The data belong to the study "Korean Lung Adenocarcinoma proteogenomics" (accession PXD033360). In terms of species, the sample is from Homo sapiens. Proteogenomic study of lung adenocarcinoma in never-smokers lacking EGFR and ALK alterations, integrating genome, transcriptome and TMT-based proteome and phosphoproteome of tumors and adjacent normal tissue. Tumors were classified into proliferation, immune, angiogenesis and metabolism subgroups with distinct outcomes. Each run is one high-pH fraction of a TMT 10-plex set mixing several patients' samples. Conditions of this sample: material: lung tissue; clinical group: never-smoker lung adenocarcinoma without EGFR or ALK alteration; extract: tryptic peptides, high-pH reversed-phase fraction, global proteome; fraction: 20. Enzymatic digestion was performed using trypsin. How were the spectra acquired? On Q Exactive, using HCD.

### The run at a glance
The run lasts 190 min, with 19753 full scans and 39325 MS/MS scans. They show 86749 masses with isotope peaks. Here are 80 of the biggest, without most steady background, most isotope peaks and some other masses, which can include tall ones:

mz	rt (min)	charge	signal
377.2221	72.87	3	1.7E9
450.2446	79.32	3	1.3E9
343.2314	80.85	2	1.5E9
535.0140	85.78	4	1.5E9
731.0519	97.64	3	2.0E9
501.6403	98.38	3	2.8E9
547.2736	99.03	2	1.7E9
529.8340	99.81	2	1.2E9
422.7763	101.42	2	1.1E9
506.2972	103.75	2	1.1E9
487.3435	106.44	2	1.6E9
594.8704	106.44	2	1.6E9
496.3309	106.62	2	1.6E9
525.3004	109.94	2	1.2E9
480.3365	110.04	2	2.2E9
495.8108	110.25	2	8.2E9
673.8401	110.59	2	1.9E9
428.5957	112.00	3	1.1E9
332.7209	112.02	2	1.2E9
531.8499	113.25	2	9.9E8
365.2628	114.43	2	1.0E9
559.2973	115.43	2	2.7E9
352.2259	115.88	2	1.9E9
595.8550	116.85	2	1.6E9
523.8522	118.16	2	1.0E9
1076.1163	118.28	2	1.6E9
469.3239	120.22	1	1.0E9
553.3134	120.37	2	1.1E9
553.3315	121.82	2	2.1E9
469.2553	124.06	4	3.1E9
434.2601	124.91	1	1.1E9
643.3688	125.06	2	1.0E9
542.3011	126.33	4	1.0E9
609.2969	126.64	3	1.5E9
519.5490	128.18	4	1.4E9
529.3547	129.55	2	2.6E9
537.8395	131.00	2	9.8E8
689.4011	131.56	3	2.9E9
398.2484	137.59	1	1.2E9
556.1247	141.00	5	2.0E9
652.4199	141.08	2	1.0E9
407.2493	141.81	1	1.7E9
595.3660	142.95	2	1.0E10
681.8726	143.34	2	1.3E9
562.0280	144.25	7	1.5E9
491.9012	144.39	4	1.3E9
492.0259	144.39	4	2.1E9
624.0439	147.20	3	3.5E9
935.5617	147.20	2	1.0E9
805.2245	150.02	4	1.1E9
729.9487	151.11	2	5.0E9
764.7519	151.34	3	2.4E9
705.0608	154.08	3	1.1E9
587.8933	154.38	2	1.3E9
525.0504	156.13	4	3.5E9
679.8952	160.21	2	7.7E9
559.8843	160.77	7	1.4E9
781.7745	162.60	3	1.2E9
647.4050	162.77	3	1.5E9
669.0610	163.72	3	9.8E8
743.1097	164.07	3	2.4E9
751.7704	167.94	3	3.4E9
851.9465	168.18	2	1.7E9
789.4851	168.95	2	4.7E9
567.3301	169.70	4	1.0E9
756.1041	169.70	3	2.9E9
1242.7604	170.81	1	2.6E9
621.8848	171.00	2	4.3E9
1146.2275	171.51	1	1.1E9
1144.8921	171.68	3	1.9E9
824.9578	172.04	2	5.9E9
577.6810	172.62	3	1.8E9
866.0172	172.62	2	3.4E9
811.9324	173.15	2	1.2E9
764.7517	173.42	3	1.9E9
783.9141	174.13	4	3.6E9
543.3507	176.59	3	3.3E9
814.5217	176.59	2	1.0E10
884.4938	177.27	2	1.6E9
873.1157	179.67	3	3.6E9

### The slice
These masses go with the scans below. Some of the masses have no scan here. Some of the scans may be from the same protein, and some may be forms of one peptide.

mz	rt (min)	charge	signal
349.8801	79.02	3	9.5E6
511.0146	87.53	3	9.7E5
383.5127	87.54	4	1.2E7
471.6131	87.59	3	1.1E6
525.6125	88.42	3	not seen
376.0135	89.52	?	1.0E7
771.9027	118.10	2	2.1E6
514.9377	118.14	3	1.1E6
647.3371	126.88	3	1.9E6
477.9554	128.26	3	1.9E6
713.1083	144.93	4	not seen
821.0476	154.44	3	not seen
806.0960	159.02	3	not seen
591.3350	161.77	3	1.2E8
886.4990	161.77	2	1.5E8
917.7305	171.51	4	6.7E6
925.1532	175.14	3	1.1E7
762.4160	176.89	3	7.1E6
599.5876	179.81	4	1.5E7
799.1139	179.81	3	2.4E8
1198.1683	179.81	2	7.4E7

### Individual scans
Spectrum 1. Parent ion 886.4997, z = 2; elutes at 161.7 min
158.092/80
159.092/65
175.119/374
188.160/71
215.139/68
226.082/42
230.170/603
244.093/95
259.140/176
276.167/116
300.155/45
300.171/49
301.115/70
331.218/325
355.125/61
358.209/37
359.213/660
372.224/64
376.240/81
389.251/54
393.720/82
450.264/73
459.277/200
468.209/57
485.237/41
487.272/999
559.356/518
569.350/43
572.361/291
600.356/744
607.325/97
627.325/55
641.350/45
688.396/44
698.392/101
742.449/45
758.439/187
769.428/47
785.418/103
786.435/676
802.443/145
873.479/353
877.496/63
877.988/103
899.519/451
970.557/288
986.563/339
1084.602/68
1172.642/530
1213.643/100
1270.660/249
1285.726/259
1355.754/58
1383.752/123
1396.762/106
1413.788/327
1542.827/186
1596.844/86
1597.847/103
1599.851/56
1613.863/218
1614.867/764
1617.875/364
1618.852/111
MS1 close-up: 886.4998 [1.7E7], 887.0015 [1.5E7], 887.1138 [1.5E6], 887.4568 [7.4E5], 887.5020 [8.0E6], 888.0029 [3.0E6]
Leading candidate: [+229.1629]-EQLWLANEGLITR
Reliability: 99%
Fragment annotation: 487.272 is b2; 600.356 is b3; 786.435 is b4; 359.213 is b1; 230.170 is cleaved tag; 1172.642 is y10; 559.356 is y5; 899.519 is b5; 175.119 is y1; 873.479 is y8; 986.563 is y9; 1413.788 is y12; 331.218 is a1; 572.361 is a3; 970.557 is b6; 1285.726 is y11; 1270.660 is b9; 459.277 is a2; 758.439 is a4; 259.140 is y2-NH3; 802.443 is y7; 1383.752 is b10; 276.167 is y2; 1396.762 is y12-NH3; 785.418 is y7-NH3; 877.988 is parent-NH3²⁺; 698.392 is y12-H2O²⁺; 1213.643 is b8; 244.093 is internal NE; 158.092 is y1-NH3; 301.115 is internal NEG; 215.139 is internal IT; 1084.602 is b7; 159.092 is imm W; 372.224 is y3-NH3; 877.496 is parent-H2O²⁺; 1355.754 is a10; 389.251 is y3; 300.171 is internal LW; 300.155 is internal EGL; 688.396 is y6; 226.082 is internal NE-H2O

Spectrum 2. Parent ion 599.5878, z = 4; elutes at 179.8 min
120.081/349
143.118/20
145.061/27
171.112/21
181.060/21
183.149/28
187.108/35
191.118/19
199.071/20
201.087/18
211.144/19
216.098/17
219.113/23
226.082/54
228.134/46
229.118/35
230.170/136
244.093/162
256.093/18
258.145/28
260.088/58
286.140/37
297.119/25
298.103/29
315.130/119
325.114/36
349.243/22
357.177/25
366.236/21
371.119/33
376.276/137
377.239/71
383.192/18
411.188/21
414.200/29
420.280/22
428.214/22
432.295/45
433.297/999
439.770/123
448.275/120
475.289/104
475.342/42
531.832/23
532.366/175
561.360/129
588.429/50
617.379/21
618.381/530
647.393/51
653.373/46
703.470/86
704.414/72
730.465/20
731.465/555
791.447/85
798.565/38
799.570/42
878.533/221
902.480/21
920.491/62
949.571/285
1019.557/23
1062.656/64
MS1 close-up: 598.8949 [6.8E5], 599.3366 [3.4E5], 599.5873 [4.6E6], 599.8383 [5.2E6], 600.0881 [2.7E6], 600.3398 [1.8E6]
Leading candidate: [+229.1629]-FALGIFAINEAVESGDVGK[+229.1629]
Reliability: 99%
Fragment annotation: 433.297 is y2; 731.465 is b5; 618.381 is b4; 120.081 is imm F; 949.571 is b7; 878.533 is b6; 532.366 is y3; 244.093 is internal NE; 376.276 is y1; 230.170 is cleaved tag; 561.360 is b3; 448.275 is b2; 315.130 is internal NEA; 703.470 is a5; 791.447 is y6; 704.414 is y5; 377.239 is b1; 1062.656 is b8; 920.491 is y7; 260.088 is internal SGD; 226.082 is internal NE-H2O; 647.393 is y4; 228.134 is internal IN; 229.118 is internal VE; 414.200 is internal NEAV; 145.061 is internal SG; 357.177 is internal INE; 297.119 is internal NEA-H2O; 1019.557 is y8; 219.113 is internal FA; 420.280 is a2; 349.243 is a1; 428.214 is internal AINE; 171.112 is internal LG; 902.480 is y7-H2O; 143.118 is internal LG-CO; 191.118 is internal FA-CO; 201.087 is internal EA; 216.098 is internal NE-CO

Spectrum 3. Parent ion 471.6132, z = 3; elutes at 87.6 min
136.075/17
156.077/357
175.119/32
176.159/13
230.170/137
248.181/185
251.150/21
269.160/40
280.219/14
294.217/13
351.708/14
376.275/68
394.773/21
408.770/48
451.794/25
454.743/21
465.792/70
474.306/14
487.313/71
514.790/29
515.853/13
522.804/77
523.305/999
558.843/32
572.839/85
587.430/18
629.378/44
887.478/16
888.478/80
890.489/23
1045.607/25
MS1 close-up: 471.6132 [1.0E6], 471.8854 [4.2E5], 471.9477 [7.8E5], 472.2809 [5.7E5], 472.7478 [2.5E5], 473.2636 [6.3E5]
Leading candidate: [+229.1629]-K[+229.1629]TQNDVLH
Reliability: 99%
Fragment annotation: 523.305 is b5²⁺; 156.077 is y1; 230.170 is cleaved tag; 572.839 is b6²⁺; 465.792 is b4²⁺; 408.770 is b3²⁺; 629.378 is b7²⁺; 269.160 is y2; 514.790 is b5-NH3²⁺; 1045.607 is b5; 251.150 is y2-H2O; 587.430 is b1; 294.217 is b1²⁺

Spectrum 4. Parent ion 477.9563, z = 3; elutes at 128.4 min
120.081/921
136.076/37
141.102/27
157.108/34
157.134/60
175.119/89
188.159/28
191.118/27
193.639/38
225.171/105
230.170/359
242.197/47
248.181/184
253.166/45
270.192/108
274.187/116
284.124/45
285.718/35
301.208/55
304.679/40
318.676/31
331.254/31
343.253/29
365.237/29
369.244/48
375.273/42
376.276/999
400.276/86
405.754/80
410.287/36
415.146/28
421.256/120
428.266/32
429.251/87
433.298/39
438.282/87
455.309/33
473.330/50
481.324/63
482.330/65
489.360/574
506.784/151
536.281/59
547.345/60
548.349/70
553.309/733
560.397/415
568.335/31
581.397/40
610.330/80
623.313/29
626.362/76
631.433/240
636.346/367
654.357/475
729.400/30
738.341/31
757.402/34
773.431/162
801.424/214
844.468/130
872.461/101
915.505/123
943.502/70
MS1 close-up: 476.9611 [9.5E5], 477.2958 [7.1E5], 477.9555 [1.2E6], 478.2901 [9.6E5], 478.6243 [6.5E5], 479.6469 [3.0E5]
Leading candidate: RIPADTFAALK[+229.1629]
Reliability: 99%
Fragment annotation: 376.276 is y1; 120.081 is imm F; 553.309 is b5; 489.360 is y2; 654.357 is b6; 560.397 is y3; 636.346 is b6-H2O; 230.170 is cleaved tag; 631.433 is y4; 801.424 is b7; 773.431 is a7; 844.468 is a8; 915.505 is a9; 421.256 is b4-NH3; 270.192 is b2; 872.461 is b8; 175.119 is b3-H2O²⁺; 438.282 is b4; 626.362 is a6; 943.502 is b9; 536.281 is b5-NH3; 242.197 is a2; 284.124 is internal PAD; 253.166 is b2-NH3; 410.287 is a4; 318.676 is b6-H2O²⁺

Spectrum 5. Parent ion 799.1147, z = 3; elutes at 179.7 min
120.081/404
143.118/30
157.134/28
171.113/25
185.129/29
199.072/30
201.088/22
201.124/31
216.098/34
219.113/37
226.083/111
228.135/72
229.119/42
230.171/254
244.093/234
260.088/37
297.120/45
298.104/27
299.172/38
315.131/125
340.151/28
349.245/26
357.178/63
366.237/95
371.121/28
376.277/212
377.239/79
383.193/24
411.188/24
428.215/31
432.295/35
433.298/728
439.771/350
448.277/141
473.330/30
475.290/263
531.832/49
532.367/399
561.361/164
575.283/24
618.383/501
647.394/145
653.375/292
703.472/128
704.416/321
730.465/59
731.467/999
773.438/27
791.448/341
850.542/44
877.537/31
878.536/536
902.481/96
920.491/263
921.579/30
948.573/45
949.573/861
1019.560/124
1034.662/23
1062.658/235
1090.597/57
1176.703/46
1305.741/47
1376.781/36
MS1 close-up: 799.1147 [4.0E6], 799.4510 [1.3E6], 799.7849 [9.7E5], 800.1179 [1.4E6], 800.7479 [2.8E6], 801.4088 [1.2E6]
The same neutral mass as scan 2, at another charge and at about the same time. Recurring here: that scan's y1, y2, y3, y4, y5, y6, y7 and y8.
Leading candidate: [+229.1629]-FALGIFAINEAVESGDVGK[+229.1629]
Reliability: 99%
Fragment annotation: 731.467 is b5; 949.573 is b7; 433.298 is y2; 878.536 is b6; 618.383 is b4; 120.081 is imm F; 532.367 is y3; 791.448 is y6; 704.416 is y5; 920.491 is y7; 230.171 is cleaved tag; 1062.658 is b8; 244.093 is internal NE; 376.277 is y1; 561.361 is b3; 647.394 is y4; 448.277 is b2; 703.472 is a5; 315.131 is internal NEA; 1019.560 is y8; 226.083 is internal NE-H2O; 902.481 is y7-H2O; 377.239 is b1; 228.135 is internal IN; 357.178 is internal INE; 1090.597 is y9; 1305.741 is b10; 1176.703 is b9; 297.120 is internal NEA-H2O; 850.542 is a6; 229.119 is internal VE; 299.172 is internal AIN; 260.088 is internal SGD; 219.113 is internal FA; 1376.781 is b11; 216.098 is internal NE-CO; 428.215 is internal AINE; 201.124 is internal VE-CO; 143.118 is internal LG-CO; 921.579 is a7; 185.129 is internal AL; 157.134 is internal AL-CO; 773.438 is y6-H2O; 349.245 is a1; 171.113 is internal LG; 1034.662 is a8; 201.088 is internal EA

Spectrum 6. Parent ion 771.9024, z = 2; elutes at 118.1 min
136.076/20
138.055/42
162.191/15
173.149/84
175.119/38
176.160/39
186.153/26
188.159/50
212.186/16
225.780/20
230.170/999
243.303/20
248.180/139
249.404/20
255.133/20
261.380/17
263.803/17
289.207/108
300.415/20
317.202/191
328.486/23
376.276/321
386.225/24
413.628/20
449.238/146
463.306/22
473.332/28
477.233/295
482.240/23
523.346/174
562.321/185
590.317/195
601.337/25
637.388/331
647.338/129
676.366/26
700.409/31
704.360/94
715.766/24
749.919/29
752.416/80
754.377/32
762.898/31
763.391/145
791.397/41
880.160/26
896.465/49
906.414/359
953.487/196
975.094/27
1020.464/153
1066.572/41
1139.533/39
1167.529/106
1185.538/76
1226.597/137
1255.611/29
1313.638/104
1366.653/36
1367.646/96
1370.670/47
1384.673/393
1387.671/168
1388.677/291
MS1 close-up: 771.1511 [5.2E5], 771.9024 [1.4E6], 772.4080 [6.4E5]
Leading candidate: [+229.1629]-SC[+57.0215]LGGSDNFK[+229.1629]
Reliability: 99%
Fragment annotation: 230.170 is cleaved tag; 906.414 is b7; 637.388 is y3; 376.276 is y1; 477.233 is b2; 953.487 is y7; 590.317 is b3; 317.202 is b1; 562.321 is a3; 523.346 is y2; 1020.464 is b8; 449.238 is a2; 763.391 is parent-NH3²⁺; 1226.597 is y9; 647.338 is b4; 289.207 is a1; 1167.529 is b9; 704.360 is b5; 752.416 is y4; 896.465 is y6; 1066.572 is y8; 791.397 is b6; 1139.533 is a9; 762.898 is parent-H2O²⁺; 676.366 is a5

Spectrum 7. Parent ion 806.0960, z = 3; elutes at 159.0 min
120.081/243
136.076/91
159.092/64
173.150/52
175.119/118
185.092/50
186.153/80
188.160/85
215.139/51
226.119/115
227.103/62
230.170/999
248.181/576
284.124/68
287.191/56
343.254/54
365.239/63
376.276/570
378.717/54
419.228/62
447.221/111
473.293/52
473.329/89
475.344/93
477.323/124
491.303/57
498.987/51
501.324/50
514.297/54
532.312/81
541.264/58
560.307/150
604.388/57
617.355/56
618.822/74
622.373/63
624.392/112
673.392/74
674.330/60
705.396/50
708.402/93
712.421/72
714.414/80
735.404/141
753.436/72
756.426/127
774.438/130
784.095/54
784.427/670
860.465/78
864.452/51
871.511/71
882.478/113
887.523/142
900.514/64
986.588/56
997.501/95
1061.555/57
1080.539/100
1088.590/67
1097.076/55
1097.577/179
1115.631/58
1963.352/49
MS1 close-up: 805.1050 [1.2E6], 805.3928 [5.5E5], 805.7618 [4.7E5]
Leading candidate: [+229.1629]-GC[+57.0215]ILTLVERM[+15.9949]DEEFTK[+229.1629] selected as M+1
Reliability: 99%
Fragment annotation: 230.170 is cleaved tag; 784.427 is parent-CH4SO³⁺; 376.276 is y1; 120.081 is imm F; 560.307 is b3; 887.523 is b6; 774.438 is b5; 756.426 is b5-H2O; 477.323 is y2; 882.478 is y5; 624.392 is y3; 447.221 is b2; 1080.539 is y7-CH4SO; 997.501 is y6; 532.312 is a3; 673.392 is b4; 753.436 is y4; 419.228 is a2; 1115.631 is b8; 287.191 is b1; 986.588 is b7

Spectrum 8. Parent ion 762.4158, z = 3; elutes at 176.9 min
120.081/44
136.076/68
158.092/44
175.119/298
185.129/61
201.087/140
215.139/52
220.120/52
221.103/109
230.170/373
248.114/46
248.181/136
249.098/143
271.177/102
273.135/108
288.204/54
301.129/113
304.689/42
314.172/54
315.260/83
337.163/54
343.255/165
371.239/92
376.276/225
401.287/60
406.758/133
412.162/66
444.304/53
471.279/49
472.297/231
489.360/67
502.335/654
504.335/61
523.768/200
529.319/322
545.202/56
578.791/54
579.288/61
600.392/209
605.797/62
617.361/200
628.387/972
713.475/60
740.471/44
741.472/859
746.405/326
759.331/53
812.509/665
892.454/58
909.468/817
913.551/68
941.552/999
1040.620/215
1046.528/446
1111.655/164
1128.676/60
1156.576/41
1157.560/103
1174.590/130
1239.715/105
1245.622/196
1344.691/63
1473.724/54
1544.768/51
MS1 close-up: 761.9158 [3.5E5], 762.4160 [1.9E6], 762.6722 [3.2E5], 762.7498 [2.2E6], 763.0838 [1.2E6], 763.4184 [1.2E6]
Leading candidate: [+229.1629]-LEGVLAEVAQHYQ[+0.9840]DTLIR
Reliability: 99%
Fragment annotation: 941.552 is b7; 628.387 is b4; 741.472 is b5; 909.468 is y7; 812.509 is b6; 502.335 is y4; 1046.528 is y8; 230.170 is cleaved tag; 746.405 is y6; 529.319 is b3; 175.119 is y1; 472.297 is b2; 1040.620 is b8; 600.392 is a4; 523.768 is y8²⁺; 617.361 is y5; 1245.622 is y10; 343.255 is b1; 1111.655 is b9; 201.087 is internal AE; 1174.590 is y9; 301.129 is internal HY; 273.135 is internal HY-CO; 1239.715 is b10; 1157.560 is y9-NH3; 271.177 is y2-NH3; 315.260 is a1; 913.551 is a7; 136.076 is imm Y; 1344.691 is y11; 579.288 is y9-NH3²⁺; 185.129 is internal LA; 401.287 is y3; 713.475 is a5; 892.454 is b14²⁺; 545.202 is internal HYQ[+0.9840]D; 578.791 is y9-H2O²⁺; 314.172 is internal LAE; 337.163 is internal AQH; 288.204 is y2; 1473.724 is y12; 444.304 is a2; 215.139 is internal TL; 1544.768 is y13; 158.092 is y1-NH3; 1156.576 is y9-H2O

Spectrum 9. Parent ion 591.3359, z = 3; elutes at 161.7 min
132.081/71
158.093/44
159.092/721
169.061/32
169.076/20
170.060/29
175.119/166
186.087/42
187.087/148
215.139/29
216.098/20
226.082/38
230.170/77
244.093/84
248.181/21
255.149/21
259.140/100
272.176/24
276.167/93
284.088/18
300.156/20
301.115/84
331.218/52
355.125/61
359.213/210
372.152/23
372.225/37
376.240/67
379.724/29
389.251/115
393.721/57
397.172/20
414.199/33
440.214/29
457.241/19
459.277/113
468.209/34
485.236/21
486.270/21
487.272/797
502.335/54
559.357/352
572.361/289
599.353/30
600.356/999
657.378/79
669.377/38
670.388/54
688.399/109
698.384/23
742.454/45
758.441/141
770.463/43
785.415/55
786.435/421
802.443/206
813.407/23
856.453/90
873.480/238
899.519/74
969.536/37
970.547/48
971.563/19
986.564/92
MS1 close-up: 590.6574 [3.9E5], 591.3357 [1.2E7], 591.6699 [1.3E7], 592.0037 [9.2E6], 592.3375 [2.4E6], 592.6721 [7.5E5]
The same neutral mass as scan 1, at another charge and at about the same time. Recurring here: scan 1's y1, y2, y3, y5, y6, y7, y8 and y9.
Leading candidate: [+229.1629]-EQLWLANEGLITR
Reliability: 99%
Fragment annotation: 600.356 is b3; 487.272 is b2; 159.092 is imm W; 786.435 is b4; 559.357 is y5; 572.361 is a3; 873.480 is y8; 359.213 is b1; 802.443 is y7; 175.119 is y1; 758.441 is a4; 389.251 is y3; 459.277 is a2; 688.399 is y6; 259.140 is y2-NH3; 276.167 is y2; 986.564 is y9; 856.453 is y8-NH3; 244.093 is internal NE; 301.115 is internal NEG; 230.170 is cleaved tag; 899.519 is b5; 785.415 is y7-NH3; 670.388 is y6-H2O; 502.335 is y4; 331.218 is a1; 158.093 is y1-NH3; 186.087 is internal AN; 226.082 is internal NE-H2O; 372.225 is y3-NH3; 969.536 is y9-NH3; 414.199 is internal NEGL; 215.139 is internal IT; 372.152 is internal ANEG; 300.156 is internal EGL; 216.098 is internal NE-CO

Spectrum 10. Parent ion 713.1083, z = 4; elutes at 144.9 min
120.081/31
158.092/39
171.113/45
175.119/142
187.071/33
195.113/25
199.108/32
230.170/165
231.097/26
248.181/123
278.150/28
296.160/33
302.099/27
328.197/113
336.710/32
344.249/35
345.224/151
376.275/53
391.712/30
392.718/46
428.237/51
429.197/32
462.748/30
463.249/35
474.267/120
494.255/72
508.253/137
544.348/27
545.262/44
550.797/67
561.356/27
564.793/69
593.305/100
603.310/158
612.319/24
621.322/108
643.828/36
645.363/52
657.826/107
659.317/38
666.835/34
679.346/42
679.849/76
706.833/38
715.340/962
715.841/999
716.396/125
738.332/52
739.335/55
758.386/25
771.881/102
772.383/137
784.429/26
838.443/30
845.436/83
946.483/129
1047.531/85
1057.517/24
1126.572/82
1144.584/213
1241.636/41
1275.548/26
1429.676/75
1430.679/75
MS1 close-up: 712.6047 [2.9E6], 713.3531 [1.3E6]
Leading candidate: [+229.1629]-RWM[+15.9949]EAC[+57.0215]LGEDLPPTTELEEGLR selected as M+2
Reliability: 85%
Fragment annotation: 1144.584 is y10; 230.170 is cleaved tag; 603.310 is y5; 345.224 is y3; 175.119 is y1; 946.483 is y8; 716.396 is y6; 474.267 is y4; 328.197 is y3-NH3; 621.322 is y11²⁺; 1047.531 is y9; 845.436 is y7; 1126.572 is y10-H2O; 1429.676 is b10-CH4SO; 1430.679 is b10-CH4SO+i; 738.332 is b10-H2O²⁺; 1241.636 is y11; 158.092 is y1-NH3; 296.160 is internal PPT; 429.197 is internal PTTE; 278.150 is internal PPT-H2O; 302.099 is internal GED; 784.429 is b4-CH4SO; 612.319 is y11-H2O²⁺

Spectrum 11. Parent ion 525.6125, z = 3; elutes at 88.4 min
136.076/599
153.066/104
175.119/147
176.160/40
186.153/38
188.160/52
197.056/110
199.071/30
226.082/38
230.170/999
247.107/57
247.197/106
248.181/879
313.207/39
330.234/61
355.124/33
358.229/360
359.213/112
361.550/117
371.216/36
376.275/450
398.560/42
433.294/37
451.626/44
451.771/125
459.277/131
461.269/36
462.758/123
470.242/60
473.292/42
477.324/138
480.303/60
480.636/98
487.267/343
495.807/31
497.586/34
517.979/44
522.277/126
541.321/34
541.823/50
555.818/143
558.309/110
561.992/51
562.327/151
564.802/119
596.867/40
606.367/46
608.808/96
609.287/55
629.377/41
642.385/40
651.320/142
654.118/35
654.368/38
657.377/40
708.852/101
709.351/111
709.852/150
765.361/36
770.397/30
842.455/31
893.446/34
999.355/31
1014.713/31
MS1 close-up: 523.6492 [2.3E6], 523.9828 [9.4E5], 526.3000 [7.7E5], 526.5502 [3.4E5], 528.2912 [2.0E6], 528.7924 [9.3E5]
Leading candidate: [+229.1629]-EYENRDYK[+229.1629]
Reliability: 95%
Fragment annotation: 230.170 is cleaved tag; 136.076 is imm Y; 376.275 is y1; 651.320 is b3; 522.277 is b2; 462.758 is y5²⁺; 359.213 is b1; 608.808 is y7²⁺; 654.368 is y3; 765.361 is b4
Further peaks fit a co-eluting peptide: [+229.1629]-QAEVANQETK[+229.1629] (3+), giving 477.324 is y2; 558.309 is b3; 606.367 is y3; 657.377 is b4; 842.455 is b6

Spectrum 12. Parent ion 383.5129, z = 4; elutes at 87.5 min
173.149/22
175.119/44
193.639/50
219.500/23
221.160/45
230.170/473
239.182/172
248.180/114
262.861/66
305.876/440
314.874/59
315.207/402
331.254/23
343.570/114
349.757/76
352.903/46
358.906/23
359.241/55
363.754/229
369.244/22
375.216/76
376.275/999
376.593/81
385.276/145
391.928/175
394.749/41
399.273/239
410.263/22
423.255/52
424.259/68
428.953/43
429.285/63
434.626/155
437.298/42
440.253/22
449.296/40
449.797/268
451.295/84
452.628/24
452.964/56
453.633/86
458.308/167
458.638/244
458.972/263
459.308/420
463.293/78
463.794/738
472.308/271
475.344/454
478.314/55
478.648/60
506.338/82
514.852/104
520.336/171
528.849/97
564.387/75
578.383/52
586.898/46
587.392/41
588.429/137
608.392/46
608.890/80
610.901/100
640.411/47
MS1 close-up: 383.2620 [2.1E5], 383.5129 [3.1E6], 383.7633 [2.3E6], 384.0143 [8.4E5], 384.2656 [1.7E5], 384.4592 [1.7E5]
Leading candidate: [+229.1629]-RK[+229.1629]AELVK[+229.1629]
Reliability: 95%
Fragment annotation: 376.275 is y1; 463.794 is b4-NH3²⁺; 230.170 is cleaved tag; 475.344 is y2; 315.207 is b4³⁺; 472.308 is b4²⁺; 399.273 is b3-NH3²⁺; 363.754 is b2-NH3²⁺; 520.336 is b5-NH3²⁺; 588.429 is y3; 528.849 is b5²⁺; 359.241 is y4²⁺; 578.383 is b6²⁺; 193.639 is b1²⁺; 352.903 is b5³⁺

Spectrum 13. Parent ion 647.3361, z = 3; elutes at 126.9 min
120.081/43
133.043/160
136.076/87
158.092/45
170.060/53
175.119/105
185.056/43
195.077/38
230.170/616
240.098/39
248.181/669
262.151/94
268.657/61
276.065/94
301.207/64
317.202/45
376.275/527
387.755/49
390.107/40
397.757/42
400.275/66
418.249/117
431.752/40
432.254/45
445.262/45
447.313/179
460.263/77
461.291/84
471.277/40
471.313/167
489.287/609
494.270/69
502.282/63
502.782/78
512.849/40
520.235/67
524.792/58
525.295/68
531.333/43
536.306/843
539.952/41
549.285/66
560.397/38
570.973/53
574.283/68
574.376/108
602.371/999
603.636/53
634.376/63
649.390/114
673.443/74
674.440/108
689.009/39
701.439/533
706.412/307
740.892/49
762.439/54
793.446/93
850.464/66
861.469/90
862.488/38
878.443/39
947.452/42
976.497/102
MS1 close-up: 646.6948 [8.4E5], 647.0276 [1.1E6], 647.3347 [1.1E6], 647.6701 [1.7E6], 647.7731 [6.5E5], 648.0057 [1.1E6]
Leading candidate: [+229.1629]-STALVC[+57.0215]DNGSGLC[+57.0215]K[+229.1629]
Reliability: 99%
Fragment annotation: 602.371 is b4; 536.306 is y2; 230.170 is cleaved tag; 489.287 is b3; 701.439 is b5; 376.275 is y1; 706.412 is y4; 133.043 is imm C(cam); 418.249 is b2; 649.390 is y3; 574.376 is a4; 976.497 is b7; 276.065 is internal C[+57.0215]D; 793.446 is y5; 861.469 is b6; 461.291 is a3; 673.443 is a5; 850.464 is y6; 268.657 is y2²⁺; 317.202 is b1; 390.107 is internal C[+57.0215]DN; 471.277 is b3-H2O

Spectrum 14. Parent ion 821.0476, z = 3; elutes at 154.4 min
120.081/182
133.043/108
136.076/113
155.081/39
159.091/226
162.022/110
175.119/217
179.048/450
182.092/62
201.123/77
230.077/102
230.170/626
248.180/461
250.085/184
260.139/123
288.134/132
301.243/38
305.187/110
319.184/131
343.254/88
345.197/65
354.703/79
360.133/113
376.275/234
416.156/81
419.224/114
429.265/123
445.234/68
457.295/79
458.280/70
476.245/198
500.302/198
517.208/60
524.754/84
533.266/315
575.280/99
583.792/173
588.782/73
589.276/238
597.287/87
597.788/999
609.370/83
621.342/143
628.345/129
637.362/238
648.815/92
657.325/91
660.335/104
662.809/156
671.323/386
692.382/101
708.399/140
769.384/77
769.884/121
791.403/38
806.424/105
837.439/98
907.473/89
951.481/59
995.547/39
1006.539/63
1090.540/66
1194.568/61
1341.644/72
Leading candidate: [+229.1629]-AQAHAENNEFITWNDIQAC[+57.0215]
Reliability: 99%
Fragment annotation: 597.788 is b9²⁺; 230.170 is cleaved tag; 179.048 is y1; 671.323 is b10²⁺; 533.266 is b8²⁺; 589.276 is b9-NH3²⁺; 637.362 is b4; 159.091 is imm W; 500.302 is b3; 476.245 is b7²⁺; 250.085 is y2; 120.081 is imm F; 662.809 is b10-NH3²⁺; 708.399 is b5; 288.134 is internal TW; 319.184 is b4²⁺; 429.265 is b2; 260.139 is internal TW-CO; 769.884 is b12-H2O²⁺+i; 419.224 is b6²⁺; 360.133 is y3-H2O; 133.043 is imm C(cam); 230.077 is internal ND; 837.439 is b6; 524.754 is b8-NH3²⁺; 609.370 is a4; 416.156 is internal WND; 354.703 is b5²⁺; 769.384 is b12-H2O²⁺; 588.782 is b9-H2O²⁺; 1341.644 is b10; 1194.568 is b9; 951.481 is b7

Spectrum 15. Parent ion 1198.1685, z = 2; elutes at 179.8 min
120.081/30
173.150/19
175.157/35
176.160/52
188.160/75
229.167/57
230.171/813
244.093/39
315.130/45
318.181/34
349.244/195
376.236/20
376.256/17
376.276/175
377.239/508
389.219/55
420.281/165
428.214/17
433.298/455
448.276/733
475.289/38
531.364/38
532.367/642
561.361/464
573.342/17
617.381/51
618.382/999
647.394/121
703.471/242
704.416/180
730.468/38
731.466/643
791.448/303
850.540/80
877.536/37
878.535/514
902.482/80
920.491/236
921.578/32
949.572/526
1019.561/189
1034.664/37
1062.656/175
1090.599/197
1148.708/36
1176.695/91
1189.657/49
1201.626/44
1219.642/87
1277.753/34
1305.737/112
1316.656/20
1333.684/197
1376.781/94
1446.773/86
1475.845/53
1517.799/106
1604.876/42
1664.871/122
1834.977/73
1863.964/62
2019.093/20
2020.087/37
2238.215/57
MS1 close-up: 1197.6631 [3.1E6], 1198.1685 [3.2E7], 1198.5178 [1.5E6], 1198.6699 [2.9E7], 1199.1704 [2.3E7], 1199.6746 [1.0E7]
Same neutral mass as scan 5, at another charge and at about the same time. The peaks in common include that scan's y2, y3, y4, y5, y6, y7, y8 and y9.
Leading candidate: [+229.1629]-FALGIFAINEAVESGDVGK[+229.1629]
Reliability: 99%
Fragment annotation: 618.382 is b4; 230.171 is cleaved tag; 448.276 is b2; 731.466 is b5; 532.367 is y3; 949.572 is b7; 878.535 is b6; 377.239 is b1; 561.361 is b3; 433.298 is y2; 791.448 is y6; 703.471 is a5; 920.491 is y7; 1090.599 is y9; 1333.684 is y11; 349.244 is a1; 1019.561 is y8; 704.416 is y5; 376.276 is y1; 1062.656 is b8; 420.281 is a2; 1664.871 is y14; 647.394 is y4; 1305.737 is b10; 1517.799 is y13; 1376.781 is b11; 1176.695 is b9; 1219.642 is y10; 1446.773 is y12; 850.540 is a6; 902.482 is y7-H2O; 1834.977 is y16; 1863.964 is b16; 389.219 is internal GIFA; 1475.845 is b12; 1189.657 is parent-NH3²⁺; 315.130 is internal NEA; 1201.626 is y10-H2O; 244.093 is internal NE; 2020.087 is y18+i; 1034.664 is a8; 1148.708 is a9; 318.181 is internal GIF; 1277.753 is a10; 921.578 is a7; 120.081 is imm F; 1316.656 is y11-NH3; 2019.093 is y18; 428.214 is internal AINE

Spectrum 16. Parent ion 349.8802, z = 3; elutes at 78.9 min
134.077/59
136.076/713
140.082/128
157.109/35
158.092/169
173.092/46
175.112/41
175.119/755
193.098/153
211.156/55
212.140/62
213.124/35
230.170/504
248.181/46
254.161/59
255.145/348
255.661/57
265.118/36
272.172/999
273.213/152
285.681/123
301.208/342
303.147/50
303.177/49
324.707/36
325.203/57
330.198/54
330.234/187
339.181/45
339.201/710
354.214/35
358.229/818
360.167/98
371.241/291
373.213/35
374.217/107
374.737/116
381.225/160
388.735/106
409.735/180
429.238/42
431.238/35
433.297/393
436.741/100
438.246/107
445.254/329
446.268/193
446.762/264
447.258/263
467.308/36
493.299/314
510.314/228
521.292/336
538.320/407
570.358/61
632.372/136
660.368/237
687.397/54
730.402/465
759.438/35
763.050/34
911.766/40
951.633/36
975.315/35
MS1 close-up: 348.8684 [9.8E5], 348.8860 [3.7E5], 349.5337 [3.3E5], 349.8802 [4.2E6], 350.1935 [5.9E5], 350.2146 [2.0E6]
Leading candidate: [+229.1629]-AGYRVPR
Reliability: 99%
Fragment annotation: 272.172 is y2; 358.229 is b2; 175.119 is y1; 136.076 is imm Y; 339.201 is b4²⁺; 230.170 is cleaved tag; 730.402 is y6-NH3; 255.145 is y2-NH3; 301.208 is b1; 521.292 is b3; 493.299 is a3; 371.241 is y3; 660.368 is b4-NH3; 510.314 is y4-NH3; 330.234 is a2; 158.092 is y1-NH3; 273.213 is a1; 374.217 is y6²⁺; 388.735 is b5²⁺; 254.161 is y2-H2O; 255.661 is y4-NH3²⁺; 330.198 is b4-H2O²⁺; 759.438 is b5-NH3; 157.109 is y1-H2O; 354.214 is y3-NH3

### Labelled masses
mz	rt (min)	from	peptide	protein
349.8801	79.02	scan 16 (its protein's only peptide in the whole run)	[+229.1629]-AGYRVPR	CLDN7 (rests on one peptide)
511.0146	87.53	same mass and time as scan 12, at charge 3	[+229.1629]-RK[+229.1629]AELVK[+229.1629]	IQGAP1 (or a close relative)
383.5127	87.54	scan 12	[+229.1629]-RK[+229.1629]AELVK[+229.1629]	IQGAP1 (or a close relative)
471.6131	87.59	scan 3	[+229.1629]-K[+229.1629]TQNDVLH	RDX
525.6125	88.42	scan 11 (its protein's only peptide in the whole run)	[+229.1629]-EYENRDYK[+229.1629]	SYNRG (rests on one peptide)
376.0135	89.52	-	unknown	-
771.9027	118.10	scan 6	[+229.1629]-SC[+57.0215]LGGSDNFK[+229.1629]	PTGES3
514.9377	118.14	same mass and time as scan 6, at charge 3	[+229.1629]-SC[+57.0215]LGGSDNFK[+229.1629]	PTGES3
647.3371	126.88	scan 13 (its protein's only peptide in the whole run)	[+229.1629]-STALVC[+57.0215]DNGSGLC[+57.0215]K[+229.1629]	ACTA2 (rests on one peptide)
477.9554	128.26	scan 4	RIPADTFAALK[+229.1629]	IQGAP1
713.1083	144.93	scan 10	[+229.1629]-RWM[+15.9949]EAC[+57.0215]LGEDLPPTTELEEGLR selected as M+2	IQGAP1
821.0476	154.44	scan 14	[+229.1629]-AQAHAENNEFITWNDIQAC[+57.0215]	IQGAP1
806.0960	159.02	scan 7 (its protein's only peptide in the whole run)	[+229.1629]-GC[+57.0215]ILTLVERM[+15.9949]DEEFTK[+229.1629] selected as M+1	EIF3CL (or a close relative) (rests on one peptide)
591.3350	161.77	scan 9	[+229.1629]-EQLWLANEGLITR	IQGAP1
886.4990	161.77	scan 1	[+229.1629]-EQLWLANEGLITR	IQGAP1
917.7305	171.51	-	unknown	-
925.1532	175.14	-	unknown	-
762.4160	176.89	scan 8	[+229.1629]-LEGVLAEVAQHYQ[+0.9840]DTLIR	IQGAP1
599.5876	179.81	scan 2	[+229.1629]-FALGIFAINEAVESGDVGK[+229.1629]	IQGAP1
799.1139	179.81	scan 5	[+229.1629]-FALGIFAINEAVESGDVGK[+229.1629]	IQGAP1
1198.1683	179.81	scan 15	[+229.1629]-FALGIFAINEAVESGDVGK[+229.1629]	IQGAP1

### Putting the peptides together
- Scans 1, 2, 4, 5, 8, 9, 10, 12, 14 and 15: 7 peptides of Ras GTPase-activating-like protein IQGAP1 (IQGAP1, P46940). These scans cover residues 52-73, 231-241, 506-524, 568-585, 623-641, 739-751 and 1499-1505 of its 1657 residues. 1 of the peptides could also come from a close relative.